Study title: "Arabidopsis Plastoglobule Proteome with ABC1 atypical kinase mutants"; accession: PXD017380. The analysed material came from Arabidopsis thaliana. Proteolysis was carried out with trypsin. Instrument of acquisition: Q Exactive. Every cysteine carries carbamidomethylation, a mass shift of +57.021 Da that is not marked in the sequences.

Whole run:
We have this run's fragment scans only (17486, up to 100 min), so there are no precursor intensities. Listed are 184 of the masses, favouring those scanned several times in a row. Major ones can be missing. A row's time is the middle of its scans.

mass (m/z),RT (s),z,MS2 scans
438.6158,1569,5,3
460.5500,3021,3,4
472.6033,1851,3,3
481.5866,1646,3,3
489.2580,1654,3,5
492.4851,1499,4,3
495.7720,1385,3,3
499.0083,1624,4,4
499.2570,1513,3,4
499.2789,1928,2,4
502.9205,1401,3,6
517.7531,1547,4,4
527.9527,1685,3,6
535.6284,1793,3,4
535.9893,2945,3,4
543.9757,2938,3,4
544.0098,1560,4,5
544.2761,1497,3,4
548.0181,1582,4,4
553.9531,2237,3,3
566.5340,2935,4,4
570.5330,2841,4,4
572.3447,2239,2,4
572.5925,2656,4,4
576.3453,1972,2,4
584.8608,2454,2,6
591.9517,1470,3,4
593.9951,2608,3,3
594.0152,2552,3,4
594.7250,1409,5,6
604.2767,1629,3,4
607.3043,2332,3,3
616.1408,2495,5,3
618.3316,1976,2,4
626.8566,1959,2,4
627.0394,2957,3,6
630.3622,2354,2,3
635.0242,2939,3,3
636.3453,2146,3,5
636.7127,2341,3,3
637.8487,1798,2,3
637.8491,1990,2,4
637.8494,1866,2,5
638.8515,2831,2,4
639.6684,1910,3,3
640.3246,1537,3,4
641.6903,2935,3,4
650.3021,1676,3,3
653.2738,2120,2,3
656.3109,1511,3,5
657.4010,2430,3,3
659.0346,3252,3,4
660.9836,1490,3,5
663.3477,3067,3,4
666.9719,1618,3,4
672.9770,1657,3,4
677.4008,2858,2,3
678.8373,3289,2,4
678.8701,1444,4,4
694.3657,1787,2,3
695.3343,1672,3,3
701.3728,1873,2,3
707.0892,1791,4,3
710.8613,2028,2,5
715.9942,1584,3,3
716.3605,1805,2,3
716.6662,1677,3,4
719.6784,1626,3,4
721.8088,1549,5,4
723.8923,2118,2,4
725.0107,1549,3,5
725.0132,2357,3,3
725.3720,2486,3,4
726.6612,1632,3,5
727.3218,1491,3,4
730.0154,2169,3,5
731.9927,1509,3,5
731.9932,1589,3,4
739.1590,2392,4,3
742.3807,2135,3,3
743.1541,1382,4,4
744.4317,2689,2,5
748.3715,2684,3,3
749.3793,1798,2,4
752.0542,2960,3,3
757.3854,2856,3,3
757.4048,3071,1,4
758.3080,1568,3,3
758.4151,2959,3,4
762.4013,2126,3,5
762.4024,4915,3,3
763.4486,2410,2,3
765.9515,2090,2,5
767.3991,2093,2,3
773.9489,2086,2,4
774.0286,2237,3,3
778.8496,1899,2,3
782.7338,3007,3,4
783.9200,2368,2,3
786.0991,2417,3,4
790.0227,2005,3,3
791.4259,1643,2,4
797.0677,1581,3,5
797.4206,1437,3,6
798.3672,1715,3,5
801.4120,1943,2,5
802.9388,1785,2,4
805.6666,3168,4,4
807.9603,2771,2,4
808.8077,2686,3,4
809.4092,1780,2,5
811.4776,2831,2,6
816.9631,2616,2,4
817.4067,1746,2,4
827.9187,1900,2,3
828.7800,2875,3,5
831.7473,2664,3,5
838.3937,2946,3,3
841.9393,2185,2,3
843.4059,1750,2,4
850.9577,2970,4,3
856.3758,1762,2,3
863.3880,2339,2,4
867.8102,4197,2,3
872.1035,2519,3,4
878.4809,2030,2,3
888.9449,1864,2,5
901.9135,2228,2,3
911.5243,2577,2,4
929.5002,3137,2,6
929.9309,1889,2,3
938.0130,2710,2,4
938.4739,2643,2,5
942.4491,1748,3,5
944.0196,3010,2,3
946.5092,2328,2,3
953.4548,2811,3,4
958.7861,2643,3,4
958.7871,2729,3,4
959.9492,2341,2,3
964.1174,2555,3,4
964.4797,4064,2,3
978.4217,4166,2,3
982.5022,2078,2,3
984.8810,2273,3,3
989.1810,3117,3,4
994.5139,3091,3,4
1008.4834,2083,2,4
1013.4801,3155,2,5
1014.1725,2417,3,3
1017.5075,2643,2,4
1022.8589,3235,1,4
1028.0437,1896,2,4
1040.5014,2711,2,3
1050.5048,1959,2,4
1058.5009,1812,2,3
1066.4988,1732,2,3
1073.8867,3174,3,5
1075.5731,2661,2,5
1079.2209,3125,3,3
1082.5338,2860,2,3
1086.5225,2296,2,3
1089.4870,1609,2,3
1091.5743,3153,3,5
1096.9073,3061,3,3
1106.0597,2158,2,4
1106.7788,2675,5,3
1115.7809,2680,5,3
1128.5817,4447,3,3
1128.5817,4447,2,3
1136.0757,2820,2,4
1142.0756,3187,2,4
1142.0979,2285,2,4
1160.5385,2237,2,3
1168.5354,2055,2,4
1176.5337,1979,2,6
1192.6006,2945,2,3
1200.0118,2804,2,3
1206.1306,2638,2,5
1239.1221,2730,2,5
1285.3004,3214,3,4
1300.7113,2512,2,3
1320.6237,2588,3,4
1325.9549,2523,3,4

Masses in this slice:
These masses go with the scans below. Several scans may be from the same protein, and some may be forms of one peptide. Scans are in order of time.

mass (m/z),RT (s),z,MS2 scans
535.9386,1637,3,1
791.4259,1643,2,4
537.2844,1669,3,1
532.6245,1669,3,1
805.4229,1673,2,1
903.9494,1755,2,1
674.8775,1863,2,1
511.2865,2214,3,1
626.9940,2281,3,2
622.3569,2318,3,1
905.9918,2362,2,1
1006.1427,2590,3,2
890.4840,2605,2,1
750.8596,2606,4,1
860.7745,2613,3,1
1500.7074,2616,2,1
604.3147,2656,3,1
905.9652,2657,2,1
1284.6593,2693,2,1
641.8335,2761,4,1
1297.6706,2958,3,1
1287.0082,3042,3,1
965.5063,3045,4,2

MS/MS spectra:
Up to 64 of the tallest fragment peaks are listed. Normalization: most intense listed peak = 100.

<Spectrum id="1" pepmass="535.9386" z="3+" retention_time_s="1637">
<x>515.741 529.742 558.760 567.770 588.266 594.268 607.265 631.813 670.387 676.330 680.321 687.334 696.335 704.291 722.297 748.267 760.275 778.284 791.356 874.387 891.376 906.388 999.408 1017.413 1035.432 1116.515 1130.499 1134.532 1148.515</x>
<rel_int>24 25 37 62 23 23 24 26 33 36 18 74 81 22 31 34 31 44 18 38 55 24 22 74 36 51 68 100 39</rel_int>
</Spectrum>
Matched peaks:
670.387: y6
1134.532: y10
567.770: y10^2
631.813: y11^2
696.335: y12^2
1116.515: y10-H2O
558.760: y10-H2O^2
687.334: y12-H2O^2
Plausible peptides:
1. TIEKPVEDPSELPK, carrying an aluminium ion in place of three protons (+23.958 Da) at an undetermined site (confidence 40%)

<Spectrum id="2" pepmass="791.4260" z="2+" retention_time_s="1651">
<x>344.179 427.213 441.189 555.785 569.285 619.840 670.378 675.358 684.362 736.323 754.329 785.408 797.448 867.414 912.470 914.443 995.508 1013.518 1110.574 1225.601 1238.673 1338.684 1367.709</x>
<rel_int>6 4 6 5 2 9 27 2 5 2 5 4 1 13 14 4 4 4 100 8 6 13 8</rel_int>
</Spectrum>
Matched peaks:
670.378: y6
785.408: y7
914.443: y8
1013.518: y9
1110.574: y10
555.785: y10^2
1238.673: y11
619.840: y11^2
1367.709: y12
684.362: y12^2
344.179: b3
797.448: b7
912.470: b8
1225.601: b11
1338.684: b12
995.508: y9-H2O
675.358: y12-H2O^2
Plausible peptides:
1. TIEKPVEDPSELPK (confidence 99%)

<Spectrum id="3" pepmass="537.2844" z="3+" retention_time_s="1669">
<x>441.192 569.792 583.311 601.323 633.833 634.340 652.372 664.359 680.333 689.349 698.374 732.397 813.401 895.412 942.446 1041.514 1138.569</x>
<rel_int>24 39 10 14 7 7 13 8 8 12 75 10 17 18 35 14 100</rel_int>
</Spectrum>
Relative to scan 2, the neutral mass is about 27.99 Da heavier. Shifted by that mass: scan 2's y6 to 698.374, y7 to 813.401, y8 to 942.446, y9 to 1041.514, y10 to 1138.569.
Matched peaks:
601.323: y5
698.374: y6
813.401: y7
942.446: y8
1041.514: y9
1138.569: y10
569.792: y10^2
633.833: y11^2
583.311: y5-H2O
689.349: y12-H2O^2
Plausible peptides:
1. TIEKPVEDPS[+27.9949]ELPK (confidence 85%)

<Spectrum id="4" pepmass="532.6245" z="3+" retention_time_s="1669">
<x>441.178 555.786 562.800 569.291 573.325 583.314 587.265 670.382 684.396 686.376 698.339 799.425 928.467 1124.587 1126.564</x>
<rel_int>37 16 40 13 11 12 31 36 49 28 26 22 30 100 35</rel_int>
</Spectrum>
Matched peaks: no ion series assigned
Plausible peptides: unknown

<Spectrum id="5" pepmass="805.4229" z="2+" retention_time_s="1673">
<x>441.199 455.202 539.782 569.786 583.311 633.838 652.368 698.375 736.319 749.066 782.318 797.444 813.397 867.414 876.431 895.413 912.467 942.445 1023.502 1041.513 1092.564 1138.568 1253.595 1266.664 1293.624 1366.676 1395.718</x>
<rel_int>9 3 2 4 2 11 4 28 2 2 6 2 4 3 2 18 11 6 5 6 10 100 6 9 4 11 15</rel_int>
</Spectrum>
The same neutral mass as scan 3, at another charge and at about the same time. The peaks in common include that scan's y6, y7, y8, y9, y10, y10^2 and y11^2.
Matched peaks:
698.375: y6
813.397: y7
942.445: y8
1041.513: y9
1138.568: y10
569.786: y10^2
1266.664: y11
633.838: y11^2
1395.718: y12
797.444: b7
912.467: b8
1253.595: b11
1366.676: b12
583.311: y5-H2O
1023.502: y9-H2O
441.199: int. PVED
Plausible peptides:
1. TIEKPVEDPS[+27.9949]ELPK (confidence 85%)

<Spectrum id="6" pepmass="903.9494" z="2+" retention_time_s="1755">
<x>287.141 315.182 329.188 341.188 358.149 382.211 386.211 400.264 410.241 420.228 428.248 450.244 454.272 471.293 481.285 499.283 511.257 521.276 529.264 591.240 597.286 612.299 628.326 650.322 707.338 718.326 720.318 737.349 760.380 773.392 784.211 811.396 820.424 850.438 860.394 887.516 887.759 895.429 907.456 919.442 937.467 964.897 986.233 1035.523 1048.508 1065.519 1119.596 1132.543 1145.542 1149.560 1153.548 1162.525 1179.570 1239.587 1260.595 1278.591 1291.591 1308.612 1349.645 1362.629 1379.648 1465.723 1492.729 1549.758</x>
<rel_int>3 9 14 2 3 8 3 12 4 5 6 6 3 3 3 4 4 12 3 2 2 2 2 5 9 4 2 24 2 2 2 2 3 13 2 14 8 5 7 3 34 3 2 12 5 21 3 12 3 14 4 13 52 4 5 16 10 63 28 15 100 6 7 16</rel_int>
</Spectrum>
Matched peaks:
420.228: y3
521.276: y4
650.322: y5
737.349: y6
850.438: y7
937.467: y8
1065.519: y9
1179.570: y10
1308.612: y11
1379.648: y12
1492.729: y13
1549.758: y14
428.248: b5
499.283: b6
628.326: b7
720.318: y6-NH3
919.442: y8-H2O
1048.508: y9-NH3
1162.525: y10-NH3
1291.591: y11-NH3
1362.629: y12-NH3
410.241: b5-H2O
481.285: b6-H2O
471.293: a6
895.429: parent-NH3^2
Plausible peptides:
1. VSAGLAENQSLSETWSK (confidence 75%)

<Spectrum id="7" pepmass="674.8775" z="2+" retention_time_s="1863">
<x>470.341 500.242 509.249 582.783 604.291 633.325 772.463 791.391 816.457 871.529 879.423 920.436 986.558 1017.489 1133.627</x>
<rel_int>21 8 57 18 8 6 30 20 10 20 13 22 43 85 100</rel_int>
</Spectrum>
Matched peaks:
470.341: y4
772.463: y7
871.529: y8
986.558: y9
1133.627: y10
879.423: b8
Plausible peptides:
1. SKFDVSTNPLLK (confidence 90%)

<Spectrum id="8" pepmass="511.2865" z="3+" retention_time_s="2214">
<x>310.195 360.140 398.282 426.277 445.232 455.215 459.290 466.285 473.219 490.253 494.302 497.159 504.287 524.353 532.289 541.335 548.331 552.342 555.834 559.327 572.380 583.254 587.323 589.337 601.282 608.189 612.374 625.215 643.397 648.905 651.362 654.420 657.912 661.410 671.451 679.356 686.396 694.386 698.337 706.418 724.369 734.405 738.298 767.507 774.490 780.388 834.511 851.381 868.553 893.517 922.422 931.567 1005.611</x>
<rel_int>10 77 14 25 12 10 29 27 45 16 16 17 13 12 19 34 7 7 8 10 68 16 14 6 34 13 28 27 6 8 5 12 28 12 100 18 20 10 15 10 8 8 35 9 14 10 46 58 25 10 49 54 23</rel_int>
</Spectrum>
Matched peaks:
459.290: y4
572.380: y5
671.451: y6
834.511: y7
931.567: y8
466.285: y8^2
360.140: b3
473.219: b4
601.282: b5
698.337: b6
654.420: y6-NH3
455.215: b4-H2O
445.232: a4
587.323: int. PYVLN
Plausible peptides:
1. TEELQPYVLNVVK (confidence 99%)
Probable second peptide in the scan: SEPVIHTLLPLSPK/3 at m/z 510.97, with y5 541.335, y7 767.507, y8 868.553, y9 1005.611

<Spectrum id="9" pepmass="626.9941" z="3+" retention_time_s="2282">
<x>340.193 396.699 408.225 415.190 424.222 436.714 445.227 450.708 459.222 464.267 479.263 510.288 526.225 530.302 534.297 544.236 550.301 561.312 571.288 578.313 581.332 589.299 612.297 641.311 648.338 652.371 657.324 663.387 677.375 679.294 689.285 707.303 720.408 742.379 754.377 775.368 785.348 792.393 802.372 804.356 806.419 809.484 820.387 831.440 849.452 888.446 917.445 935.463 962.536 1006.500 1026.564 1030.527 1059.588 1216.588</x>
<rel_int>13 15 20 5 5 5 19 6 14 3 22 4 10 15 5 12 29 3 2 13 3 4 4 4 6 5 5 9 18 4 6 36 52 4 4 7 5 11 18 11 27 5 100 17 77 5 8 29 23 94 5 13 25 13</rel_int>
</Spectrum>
Matched peaks:
408.225: y3
479.263: y4
550.301: y5
663.387: y6
720.408: y7
849.452: y8
962.536: y9
1059.588: y10
530.302: y10^2
415.190: b4
544.236: b5
707.303: b6
820.387: b7
917.445: b8
459.222: b8^2
1030.527: b9
1216.588: b11
831.440: y8-H2O
526.225: b5-H2O
689.285: b6-H2O
802.372: b7-H2O
450.708: b8-NH3^2
571.288: b10-H2O^2
792.393: a7
534.297: int. KEYL
581.332: int. PIEGLA
Plausible peptides:
1. GDNKEYLPIEGLAAFNK (confidence 99%)

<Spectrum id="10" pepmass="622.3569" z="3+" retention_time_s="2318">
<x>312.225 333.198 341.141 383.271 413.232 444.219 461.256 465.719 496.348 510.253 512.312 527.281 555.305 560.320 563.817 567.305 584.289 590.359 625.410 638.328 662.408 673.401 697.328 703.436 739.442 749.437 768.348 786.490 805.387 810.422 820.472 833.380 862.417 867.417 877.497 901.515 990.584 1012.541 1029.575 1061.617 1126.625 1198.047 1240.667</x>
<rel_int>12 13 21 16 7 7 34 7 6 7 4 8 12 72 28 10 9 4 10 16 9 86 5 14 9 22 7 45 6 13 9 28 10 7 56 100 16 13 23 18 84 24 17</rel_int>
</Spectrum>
Matched peaks:
461.256: y4
560.320: y5
673.401: y6
786.490: y7
901.515: y8
1029.575: y9
1126.625: y10
563.817: y10^2
1240.667: y11
312.225: b3
383.271: b4
496.348: b5
739.442: b7
444.219: y4-NH3
1012.541: y9-NH3
555.305: y10-NH3^2
Plausible peptides:
1. VIVAIENPQDIIVQSAR (confidence 99%)

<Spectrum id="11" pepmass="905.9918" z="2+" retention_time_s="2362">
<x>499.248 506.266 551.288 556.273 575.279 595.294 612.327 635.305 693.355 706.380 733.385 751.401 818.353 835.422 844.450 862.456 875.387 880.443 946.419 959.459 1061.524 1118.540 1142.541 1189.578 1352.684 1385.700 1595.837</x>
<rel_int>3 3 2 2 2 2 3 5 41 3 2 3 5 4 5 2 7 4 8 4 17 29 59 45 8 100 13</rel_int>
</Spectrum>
Matched peaks:
506.266: y4
635.305: y5
835.422: y7
1061.524: y9
1118.540: y10
1189.578: y11
595.294: y11^2
1385.700: y13
693.355: y13^2
1595.837: y15
551.288: int. PVAGPE
Plausible peptides:
1. TIPIPVAGPESIEFDPK via the M+1 peak (confidence 99%)

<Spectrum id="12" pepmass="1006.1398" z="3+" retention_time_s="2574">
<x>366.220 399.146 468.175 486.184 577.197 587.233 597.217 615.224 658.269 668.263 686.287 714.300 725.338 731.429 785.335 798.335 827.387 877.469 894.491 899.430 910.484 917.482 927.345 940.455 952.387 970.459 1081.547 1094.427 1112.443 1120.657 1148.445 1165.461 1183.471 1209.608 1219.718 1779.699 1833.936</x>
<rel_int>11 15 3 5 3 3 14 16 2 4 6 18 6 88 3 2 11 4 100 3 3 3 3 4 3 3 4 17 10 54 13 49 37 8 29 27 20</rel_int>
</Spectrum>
Matched peaks:
731.429: y6
366.220: y6^2
894.491: y7
1120.657: y9
1219.718: y10
1833.936: y16
917.482: y16^2
927.345: b8
1112.443: b10
1183.471: b11
877.469: y7-NH3
577.197: b4-H2O
1094.427: b10-H2O
1165.461: b11-H2O
1779.699: b17-H2O
486.184: int. PGEDS
Plausible peptides:
1. W[+15.9949]NYDGSSTGQAPGEDSEVILYPQAIFR (confidence 35%)

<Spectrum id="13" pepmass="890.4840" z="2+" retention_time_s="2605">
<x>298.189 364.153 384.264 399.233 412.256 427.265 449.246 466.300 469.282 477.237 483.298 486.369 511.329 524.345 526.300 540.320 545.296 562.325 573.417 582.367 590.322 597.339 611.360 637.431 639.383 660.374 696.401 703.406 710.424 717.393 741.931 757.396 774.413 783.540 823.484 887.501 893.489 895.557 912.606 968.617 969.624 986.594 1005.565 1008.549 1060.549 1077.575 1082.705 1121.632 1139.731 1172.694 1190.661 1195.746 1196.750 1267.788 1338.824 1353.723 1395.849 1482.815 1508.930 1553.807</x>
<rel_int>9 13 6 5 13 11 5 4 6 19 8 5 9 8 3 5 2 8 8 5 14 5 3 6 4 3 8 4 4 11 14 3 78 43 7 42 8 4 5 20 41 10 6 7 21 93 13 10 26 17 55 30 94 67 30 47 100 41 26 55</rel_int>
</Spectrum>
Matched peaks:
660.374: y6
717.393: y7
774.413: y8
887.501: y9
1077.575: y10
1190.661: y11
1353.723: y12
1553.807: y14
590.322: b5
703.406: b6
893.489: b7
1060.549: y10-NH3
562.325: a5
364.153: int. AEY
477.237: int. IAEY
Plausible peptides:
1. IIAEYIW[+3.9949]IGGSGIDLR (confidence 90%)

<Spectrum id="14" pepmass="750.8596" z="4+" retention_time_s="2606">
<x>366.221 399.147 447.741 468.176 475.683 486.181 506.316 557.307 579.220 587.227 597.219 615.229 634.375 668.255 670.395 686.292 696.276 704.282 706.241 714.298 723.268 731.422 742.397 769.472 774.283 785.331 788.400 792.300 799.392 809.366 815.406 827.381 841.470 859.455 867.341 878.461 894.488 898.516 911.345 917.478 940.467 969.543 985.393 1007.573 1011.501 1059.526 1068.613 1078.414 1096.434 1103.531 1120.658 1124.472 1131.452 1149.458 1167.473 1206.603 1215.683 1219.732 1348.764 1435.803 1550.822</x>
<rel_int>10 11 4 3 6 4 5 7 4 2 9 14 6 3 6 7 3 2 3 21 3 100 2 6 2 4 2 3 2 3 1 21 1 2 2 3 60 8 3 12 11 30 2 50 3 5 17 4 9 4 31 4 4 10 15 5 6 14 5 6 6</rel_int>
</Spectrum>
Matched peaks:
506.316: y4
634.375: y5
731.422: y6
894.488: y7
447.741: y7^2
1007.573: y8
1120.658: y9
1219.732: y10
1348.764: y11
1435.803: y12
1550.822: y13
917.478: y16^2
579.220: b4
723.268: b6
911.345: b8
1096.434: b10
1167.473: b11
706.241: b6-NH3
792.300: b7-H2O
1078.414: b10-H2O
1149.458: b11-H2O
486.181: int. PGEDS
557.307: int. PQAIF
615.229: int. PGEDSE
Plausible peptides:
1. WNYDGSSTGQAPGEDSEVILYPQAIFR (confidence 99%)

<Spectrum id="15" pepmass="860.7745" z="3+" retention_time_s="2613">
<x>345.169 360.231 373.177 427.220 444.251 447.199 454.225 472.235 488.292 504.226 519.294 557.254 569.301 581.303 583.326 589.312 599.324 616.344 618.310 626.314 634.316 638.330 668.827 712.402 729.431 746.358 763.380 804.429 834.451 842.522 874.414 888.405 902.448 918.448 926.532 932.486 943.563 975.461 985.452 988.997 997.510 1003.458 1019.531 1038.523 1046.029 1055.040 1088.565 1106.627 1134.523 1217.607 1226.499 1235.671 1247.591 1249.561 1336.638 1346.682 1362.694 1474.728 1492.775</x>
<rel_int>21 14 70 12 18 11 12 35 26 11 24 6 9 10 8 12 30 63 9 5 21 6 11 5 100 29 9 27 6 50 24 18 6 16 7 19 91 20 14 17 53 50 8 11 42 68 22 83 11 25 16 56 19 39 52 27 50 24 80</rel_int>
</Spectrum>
Matched peaks:
360.231: y3
488.292: y4
616.344: y5
729.431: y6
842.522: y7
943.563: y8
1106.627: y9
1235.671: y10
1492.775: y12
1055.040: y17^2
373.177: b4
472.235: b5
569.301: b6
918.448: b8
975.461: b9
1088.565: b10
1217.607: b11
599.324: y5-NH3
712.402: y6-NH3
926.532: y8-NH3
1346.682: y11-NH3
1474.728: y12-H2O
997.510: y16-H2O^2
1046.029: y17-H2O^2
454.225: b5-H2O
444.251: a5
504.226: int. PW[+15.9949]FG
746.358: int. PW[+15.9949]FGIE
Plausible peptides:
1. VSGEVPW[+15.9949]FGIEQEYTLLQQNVK (confidence 60%)
2. VSGEVP[+15.9949]WFGIEQEYTLLQQNVK (confidence 10%)
Positional isomers that this scan does not fully resolve.

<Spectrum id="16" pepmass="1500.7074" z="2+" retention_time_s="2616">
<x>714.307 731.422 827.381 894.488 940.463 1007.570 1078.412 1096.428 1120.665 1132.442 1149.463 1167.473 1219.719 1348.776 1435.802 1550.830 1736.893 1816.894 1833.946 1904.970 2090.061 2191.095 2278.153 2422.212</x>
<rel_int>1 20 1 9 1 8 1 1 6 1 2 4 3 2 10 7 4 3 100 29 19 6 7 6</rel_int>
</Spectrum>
The same neutral mass as scan 14, in a different charge state and at about the same time. The peaks in common include scan 14's y6, y7, y8, y9, y10, y11, y12 and y13.
Matched peaks:
731.422: y6
894.488: y7
1007.570: y8
1120.665: y9
1219.719: y10
1348.776: y11
1435.802: y12
1550.830: y13
1736.893: y15
1833.946: y16
1904.970: y17
2090.061: y19
2191.095: y20
2278.153: y21
2422.212: y23
1096.428: b10
1167.473: b11
1149.463: b11-H2O
Plausible peptides:
1. WNYDGSSTGQAPGEDSEVILYPQAIFR (confidence 99%)

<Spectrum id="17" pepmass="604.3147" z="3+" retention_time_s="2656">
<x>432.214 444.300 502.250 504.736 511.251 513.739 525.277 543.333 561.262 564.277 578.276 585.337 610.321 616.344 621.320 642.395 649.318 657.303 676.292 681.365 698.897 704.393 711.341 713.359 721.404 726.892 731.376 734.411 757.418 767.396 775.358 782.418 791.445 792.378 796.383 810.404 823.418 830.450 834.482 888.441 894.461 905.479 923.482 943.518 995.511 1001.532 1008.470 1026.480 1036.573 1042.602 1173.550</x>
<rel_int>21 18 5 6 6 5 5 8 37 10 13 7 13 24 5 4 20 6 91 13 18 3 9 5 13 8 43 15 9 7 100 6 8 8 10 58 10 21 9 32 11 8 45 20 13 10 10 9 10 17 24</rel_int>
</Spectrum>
Matched peaks:
432.214: y4
561.262: y5
676.292: y6
775.358: y7
888.441: y8
1001.532: y9
610.321: b7
681.365: b8
810.404: b9
923.482: b10
1036.573: b11
792.378: b9-H2O
905.479: b10-H2O
Plausible peptides:
1. VGPEGGLAELIVDEAEGR (confidence 90%)
Probable second peptide in the scan: RM[+15.9949]PTFFETFPVVLVDGDGIVR/4 at m/z 603.57, with y6 616.344, b5 649.318, b6 796.383, y9 943.518, b8 1026.480, b9 1173.550

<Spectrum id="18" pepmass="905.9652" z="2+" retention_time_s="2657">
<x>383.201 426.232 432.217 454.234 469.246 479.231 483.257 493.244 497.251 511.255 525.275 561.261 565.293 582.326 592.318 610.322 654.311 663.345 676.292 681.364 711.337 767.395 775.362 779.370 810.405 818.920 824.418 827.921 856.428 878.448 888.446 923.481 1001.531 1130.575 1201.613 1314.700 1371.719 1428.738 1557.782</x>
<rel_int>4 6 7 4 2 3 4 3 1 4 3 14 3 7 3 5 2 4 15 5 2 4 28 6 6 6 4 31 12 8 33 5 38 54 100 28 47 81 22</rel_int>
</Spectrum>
Same neutral mass as scan 17, at another charge and at about the same time. The peaks in common include scan 17's b8, b9, b10, y5, y6, y7, y8 and y9.
Matched peaks:
561.261: y5
676.292: y6
775.362: y7
888.446: y8
1001.531: y9
1130.575: y10
1201.613: y11
1314.700: y12
1371.719: y13
1428.738: y14
1557.782: y15
827.921: y16^2
856.428: y17^2
610.322: b7
681.364: b8
810.405: b9
923.481: b10
818.920: y16-H2O^2
479.231: b6-H2O
663.345: b8-H2O
582.326: a7
454.234: int. PEGGL
Plausible peptides:
1. VGPEGGLAELIVDEAEGR (confidence 99%)

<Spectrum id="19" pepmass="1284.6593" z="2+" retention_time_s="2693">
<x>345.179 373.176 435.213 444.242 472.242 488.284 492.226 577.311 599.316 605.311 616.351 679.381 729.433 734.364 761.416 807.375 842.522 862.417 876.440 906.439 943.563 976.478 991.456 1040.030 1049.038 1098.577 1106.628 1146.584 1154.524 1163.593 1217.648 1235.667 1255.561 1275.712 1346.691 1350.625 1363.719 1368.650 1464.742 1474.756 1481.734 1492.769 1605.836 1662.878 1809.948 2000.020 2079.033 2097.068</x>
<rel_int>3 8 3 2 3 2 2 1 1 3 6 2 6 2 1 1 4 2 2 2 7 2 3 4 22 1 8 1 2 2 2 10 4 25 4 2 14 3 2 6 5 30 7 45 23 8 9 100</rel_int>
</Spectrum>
Matched peaks:
488.284: y4
616.351: y5
729.433: y6
842.522: y7
943.563: y8
1106.628: y9
1235.667: y10
1363.719: y11
1492.769: y12
1605.836: y13
1662.878: y14
1809.948: y15
2000.020: y16
2097.068: y17
1049.038: y17^2
1098.577: y18^2
373.176: b4
472.242: b5
906.439: b8
599.316: y5-NH3
1217.648: y10-H2O
1346.691: y11-NH3
1474.756: y12-H2O
2079.033: y17-H2O
1040.030: y17-H2O^2
345.179: a4
492.226: int. PW[+3.9949]FG
605.311: int. PW[+3.9949]FGI
Plausible peptides:
1. VSGEVPW[+3.9949]FGIEQEYTLLQQNVK (confidence 90%)

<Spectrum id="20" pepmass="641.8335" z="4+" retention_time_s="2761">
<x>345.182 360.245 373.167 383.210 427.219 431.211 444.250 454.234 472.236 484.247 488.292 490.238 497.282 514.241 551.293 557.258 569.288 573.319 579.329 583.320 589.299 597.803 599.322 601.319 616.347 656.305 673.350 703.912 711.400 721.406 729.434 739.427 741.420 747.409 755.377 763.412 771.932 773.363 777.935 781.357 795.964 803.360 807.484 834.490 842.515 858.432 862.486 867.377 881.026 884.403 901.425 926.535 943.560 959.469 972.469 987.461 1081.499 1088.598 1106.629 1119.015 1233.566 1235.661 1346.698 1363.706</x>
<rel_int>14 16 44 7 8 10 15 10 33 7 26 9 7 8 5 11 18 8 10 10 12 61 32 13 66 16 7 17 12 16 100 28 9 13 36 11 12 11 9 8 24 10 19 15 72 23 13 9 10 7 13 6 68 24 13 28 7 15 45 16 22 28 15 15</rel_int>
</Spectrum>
Compared with scan 19, the neutral mass is about 4.00 Da lighter. The peaks in common include scan 19's y4, y5, y6, y7, y8, y9, y10 and y11.
Matched peaks:
488.292: y4
616.347: y5
729.434: y6
842.515: y7
943.560: y8
1106.629: y9
1235.661: y10
1363.706: y11
373.167: b4
472.236: b5
569.288: b6
755.377: b7
959.469: b9
599.322: y5-NH3
926.535: y8-NH3
1088.598: y9-H2O
1346.698: y11-NH3
673.350: y11-H2O^2
454.234: b5-H2O
551.293: b6-H2O
345.182: a4
444.250: a5
383.210: int. VPW
431.211: int. PWF
601.319: int. PWFGI
Plausible peptides:
1. VSGEVPWFGIEQEYTLLQQNVK (confidence 99%)

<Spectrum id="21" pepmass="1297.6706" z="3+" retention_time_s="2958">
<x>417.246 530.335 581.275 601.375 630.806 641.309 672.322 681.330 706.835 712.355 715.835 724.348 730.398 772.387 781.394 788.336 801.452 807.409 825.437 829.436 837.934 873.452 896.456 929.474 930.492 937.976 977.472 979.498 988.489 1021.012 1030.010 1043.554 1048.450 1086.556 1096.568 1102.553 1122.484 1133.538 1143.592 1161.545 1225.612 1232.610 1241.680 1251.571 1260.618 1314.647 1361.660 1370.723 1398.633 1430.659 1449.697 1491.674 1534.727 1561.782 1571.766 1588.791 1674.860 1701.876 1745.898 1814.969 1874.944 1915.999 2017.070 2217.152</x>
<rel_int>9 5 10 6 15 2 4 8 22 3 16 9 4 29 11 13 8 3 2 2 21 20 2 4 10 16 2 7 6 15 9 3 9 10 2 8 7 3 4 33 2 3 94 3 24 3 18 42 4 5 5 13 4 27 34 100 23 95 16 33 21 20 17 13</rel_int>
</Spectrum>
Matched peaks:
417.246: y4
530.335: y5
601.375: y6
730.398: y7
801.452: y8
930.492: y9
1241.680: y12
1370.723: y13
1588.791: y14
1701.876: y15
1814.969: y16
1915.999: y17
2017.070: y18
2217.152: y20
788.336: b7
1048.450: b9
1161.545: b10
581.275: b10^2
1260.618: b11
630.806: b11^2
1361.660: b12
681.330: b12^2
1561.782: b14
781.394: b14^2
1674.860: b15
837.934: b15^2
1745.898: b16
873.452: b16^2
1874.944: b17
937.976: b17^2
988.489: b18^2
1571.766: y14-NH3
672.322: b12-H2O^2
1430.659: b13-H2O
715.835: b13-H2O^2
772.387: b14-H2O^2
829.436: b15-NH3^2
929.474: b17-NH3^2
979.498: b18-H2O^2
1030.010: b19-H2O^2
1086.556: b20-H2O^2
1143.592: b21-NH3^2
1232.610: a11
Plausible peptides:
1. RPASNM[+15.9949]DPYIVTSLLAETTLLW[+31.9898]EPTLEAEALAAQK (confidence 80%)
2. RP[+15.9949]ASNMDPYIVTSLLAETTLLW[+31.9898]EPTLEAEALAAQK (confidence 10%)
Positional isomers that this scan does not fully resolve.

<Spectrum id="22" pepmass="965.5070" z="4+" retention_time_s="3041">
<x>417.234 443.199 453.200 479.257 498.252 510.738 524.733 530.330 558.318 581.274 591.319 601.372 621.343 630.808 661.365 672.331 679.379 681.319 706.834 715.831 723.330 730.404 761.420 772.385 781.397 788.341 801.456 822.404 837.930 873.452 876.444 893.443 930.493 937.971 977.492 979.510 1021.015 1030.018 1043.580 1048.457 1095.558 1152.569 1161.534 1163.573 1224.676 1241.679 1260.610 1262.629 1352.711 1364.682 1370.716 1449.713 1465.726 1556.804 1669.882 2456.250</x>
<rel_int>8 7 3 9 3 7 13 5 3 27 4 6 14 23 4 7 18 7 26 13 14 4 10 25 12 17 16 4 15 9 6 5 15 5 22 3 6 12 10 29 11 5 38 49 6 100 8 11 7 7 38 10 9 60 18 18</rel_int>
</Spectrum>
Matched peaks:
530.330: y5
601.372: y6
730.404: y7
801.456: y8
930.493: y9
1043.580: y10
1241.679: y12
621.343: y12^2
1370.716: y13
1556.804: y14
1669.882: y15
788.341: b7
443.199: b8^2
1048.457: b9
524.733: b9^2
1161.534: b10
581.274: b10^2
1260.610: b11
630.808: b11^2
781.397: b14^2
837.930: b15^2
873.452: b16^2
937.971: b17^2
1095.558: b20^2
1352.711: y13-H2O
672.331: b12-H2O^2
772.385: b14-H2O^2
1030.018: b19-H2O^2
Plausible peptides:
1. RPASNM[+15.9949]DPYIVTSLLAETTLLWEPTLEAEALAAQK (confidence 99%)

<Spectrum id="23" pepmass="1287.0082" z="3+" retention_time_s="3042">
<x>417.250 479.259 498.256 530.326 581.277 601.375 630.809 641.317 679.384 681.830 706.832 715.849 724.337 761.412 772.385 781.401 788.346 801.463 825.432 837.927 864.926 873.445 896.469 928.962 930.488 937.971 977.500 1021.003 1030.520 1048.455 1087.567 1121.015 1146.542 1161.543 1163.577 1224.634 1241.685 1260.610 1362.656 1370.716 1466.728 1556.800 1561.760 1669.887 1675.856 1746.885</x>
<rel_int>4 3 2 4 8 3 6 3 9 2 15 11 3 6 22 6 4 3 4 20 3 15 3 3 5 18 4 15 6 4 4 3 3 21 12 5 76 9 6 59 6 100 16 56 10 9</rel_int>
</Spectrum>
The same neutral mass as scan 22, at another charge and at about the same time. Recurring here: that scan's b17^2, y5, y6, y9, y12, y13, y14 and y15.
Matched peaks:
417.250: y4
530.326: y5
601.375: y6
930.488: y9
1241.685: y12
1370.716: y13
1556.800: y14
1669.887: y15
788.346: b7
1048.455: b9
1161.543: b10
581.277: b10^2
1260.610: b11
630.809: b11^2
1561.760: b14
781.401: b14^2
837.927: b15^2
873.445: b16^2
937.971: b17^2
1224.634: y12-NH3
724.337: b7-CH4SO
715.849: b13-H2O^2
772.385: b14-H2O^2
864.926: b16-NH3^2
928.962: b17-H2O^2
1030.520: b19-NH3^2
641.317: int. PTLEAE
Plausible peptides:
1. RPASNM[+15.9949]DPYIVTSLLAETTLLWEPTLEAEALAAQK (confidence 90%)

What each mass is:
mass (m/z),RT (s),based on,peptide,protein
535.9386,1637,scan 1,TIEKPVEDPSELPK with an aluminium ion in place of three protons (+23.958 Da); the site is not settled (only a guess),"GLN2, if the peptide is right"
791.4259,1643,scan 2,TIEKPVEDPSELPK,GLN2
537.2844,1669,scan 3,TIEKPVEDPS[+27.9949]ELPK,GLN2
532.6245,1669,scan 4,not assigned,-
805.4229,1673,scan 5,TIEKPVEDPS[+27.9949]ELPK,GLN2
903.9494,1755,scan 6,VSAGLAENQSLSETWSK (uncertain),-
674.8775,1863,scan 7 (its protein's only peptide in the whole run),SKFDVSTNPLLK,SOT17 (rests on one peptide)
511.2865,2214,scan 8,TEELQPYVLNVVK,ASP5
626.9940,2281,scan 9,GDNKEYLPIEGLAAFNK,ASP5
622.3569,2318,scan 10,VIVAIENPQDIIVQSAR,RPSaA
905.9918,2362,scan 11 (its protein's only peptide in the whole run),TIPIPVAGPESIEFDPK via the M+1 peak,SSL9 (rests on one peptide)
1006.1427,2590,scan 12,W[+15.9949]NYDGSSTGQAPGEDSEVILYPQAIFR (only a guess),"GLN2, if the peptide is right"
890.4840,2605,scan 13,IIAEYIW[+3.9949]IGGSGIDLR,GLN2
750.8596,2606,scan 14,WNYDGSSTGQAPGEDSEVILYPQAIFR,GLN2
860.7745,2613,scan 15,VSGEVPW[+15.9949]FGIEQEYTLLQQNVK (uncertain),"GLN2, if the peptide is right"
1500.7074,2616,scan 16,WNYDGSSTGQAPGEDSEVILYPQAIFR,GLN2
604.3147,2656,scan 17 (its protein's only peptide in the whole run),VGPEGGLAELIVDEAEGR,SSL9 (rests on one peptide)
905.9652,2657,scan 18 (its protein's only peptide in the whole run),VGPEGGLAELIVDEAEGR,SSL9 (rests on one peptide)
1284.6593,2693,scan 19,VSGEVPW[+3.9949]FGIEQEYTLLQQNVK,GLN2
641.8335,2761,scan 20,VSGEVPWFGIEQEYTLLQQNVK,GLN2
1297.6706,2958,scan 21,RPASNM[+15.9949]DPYIVTSLLAETTLLW[+31.9898]EPTLEAEALAAQK (site uncertain),GLN2
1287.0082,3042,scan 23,RPASNM[+15.9949]DPYIVTSLLAETTLLWEPTLEAEALAAQK,GLN2
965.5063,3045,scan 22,RPASNM[+15.9949]DPYIVTSLLAETTLLWEPTLEAEALAAQK,GLN2

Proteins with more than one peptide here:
- Scans 2, 3, 5, 13, 14, 16, 19, 20, 21, 22 and 23: 5 peptides of Glutamine synthetase, chloroplastic/mitochondrial (GLN2, Q43127). These scans cover residues 77-92, 97-137, 177-198 and 391-425 of its 430 residues. Scans 1, 12 and 15 may belong here too.
- Scans 8 and 9: 2 peptides of Aspartate aminotransferase, chloroplastic (ASP5, P46248). These scans cover residues 89-101 and 111-127 of its 453 residues.
- Scans 11, 17 and 18: 2 peptides of Protein STRICTOSIDINE SYNTHASE-LIKE 9 (SSL9, Q9M1J6). These scans cover residues 46-62 and 134-151 of its 370 residues.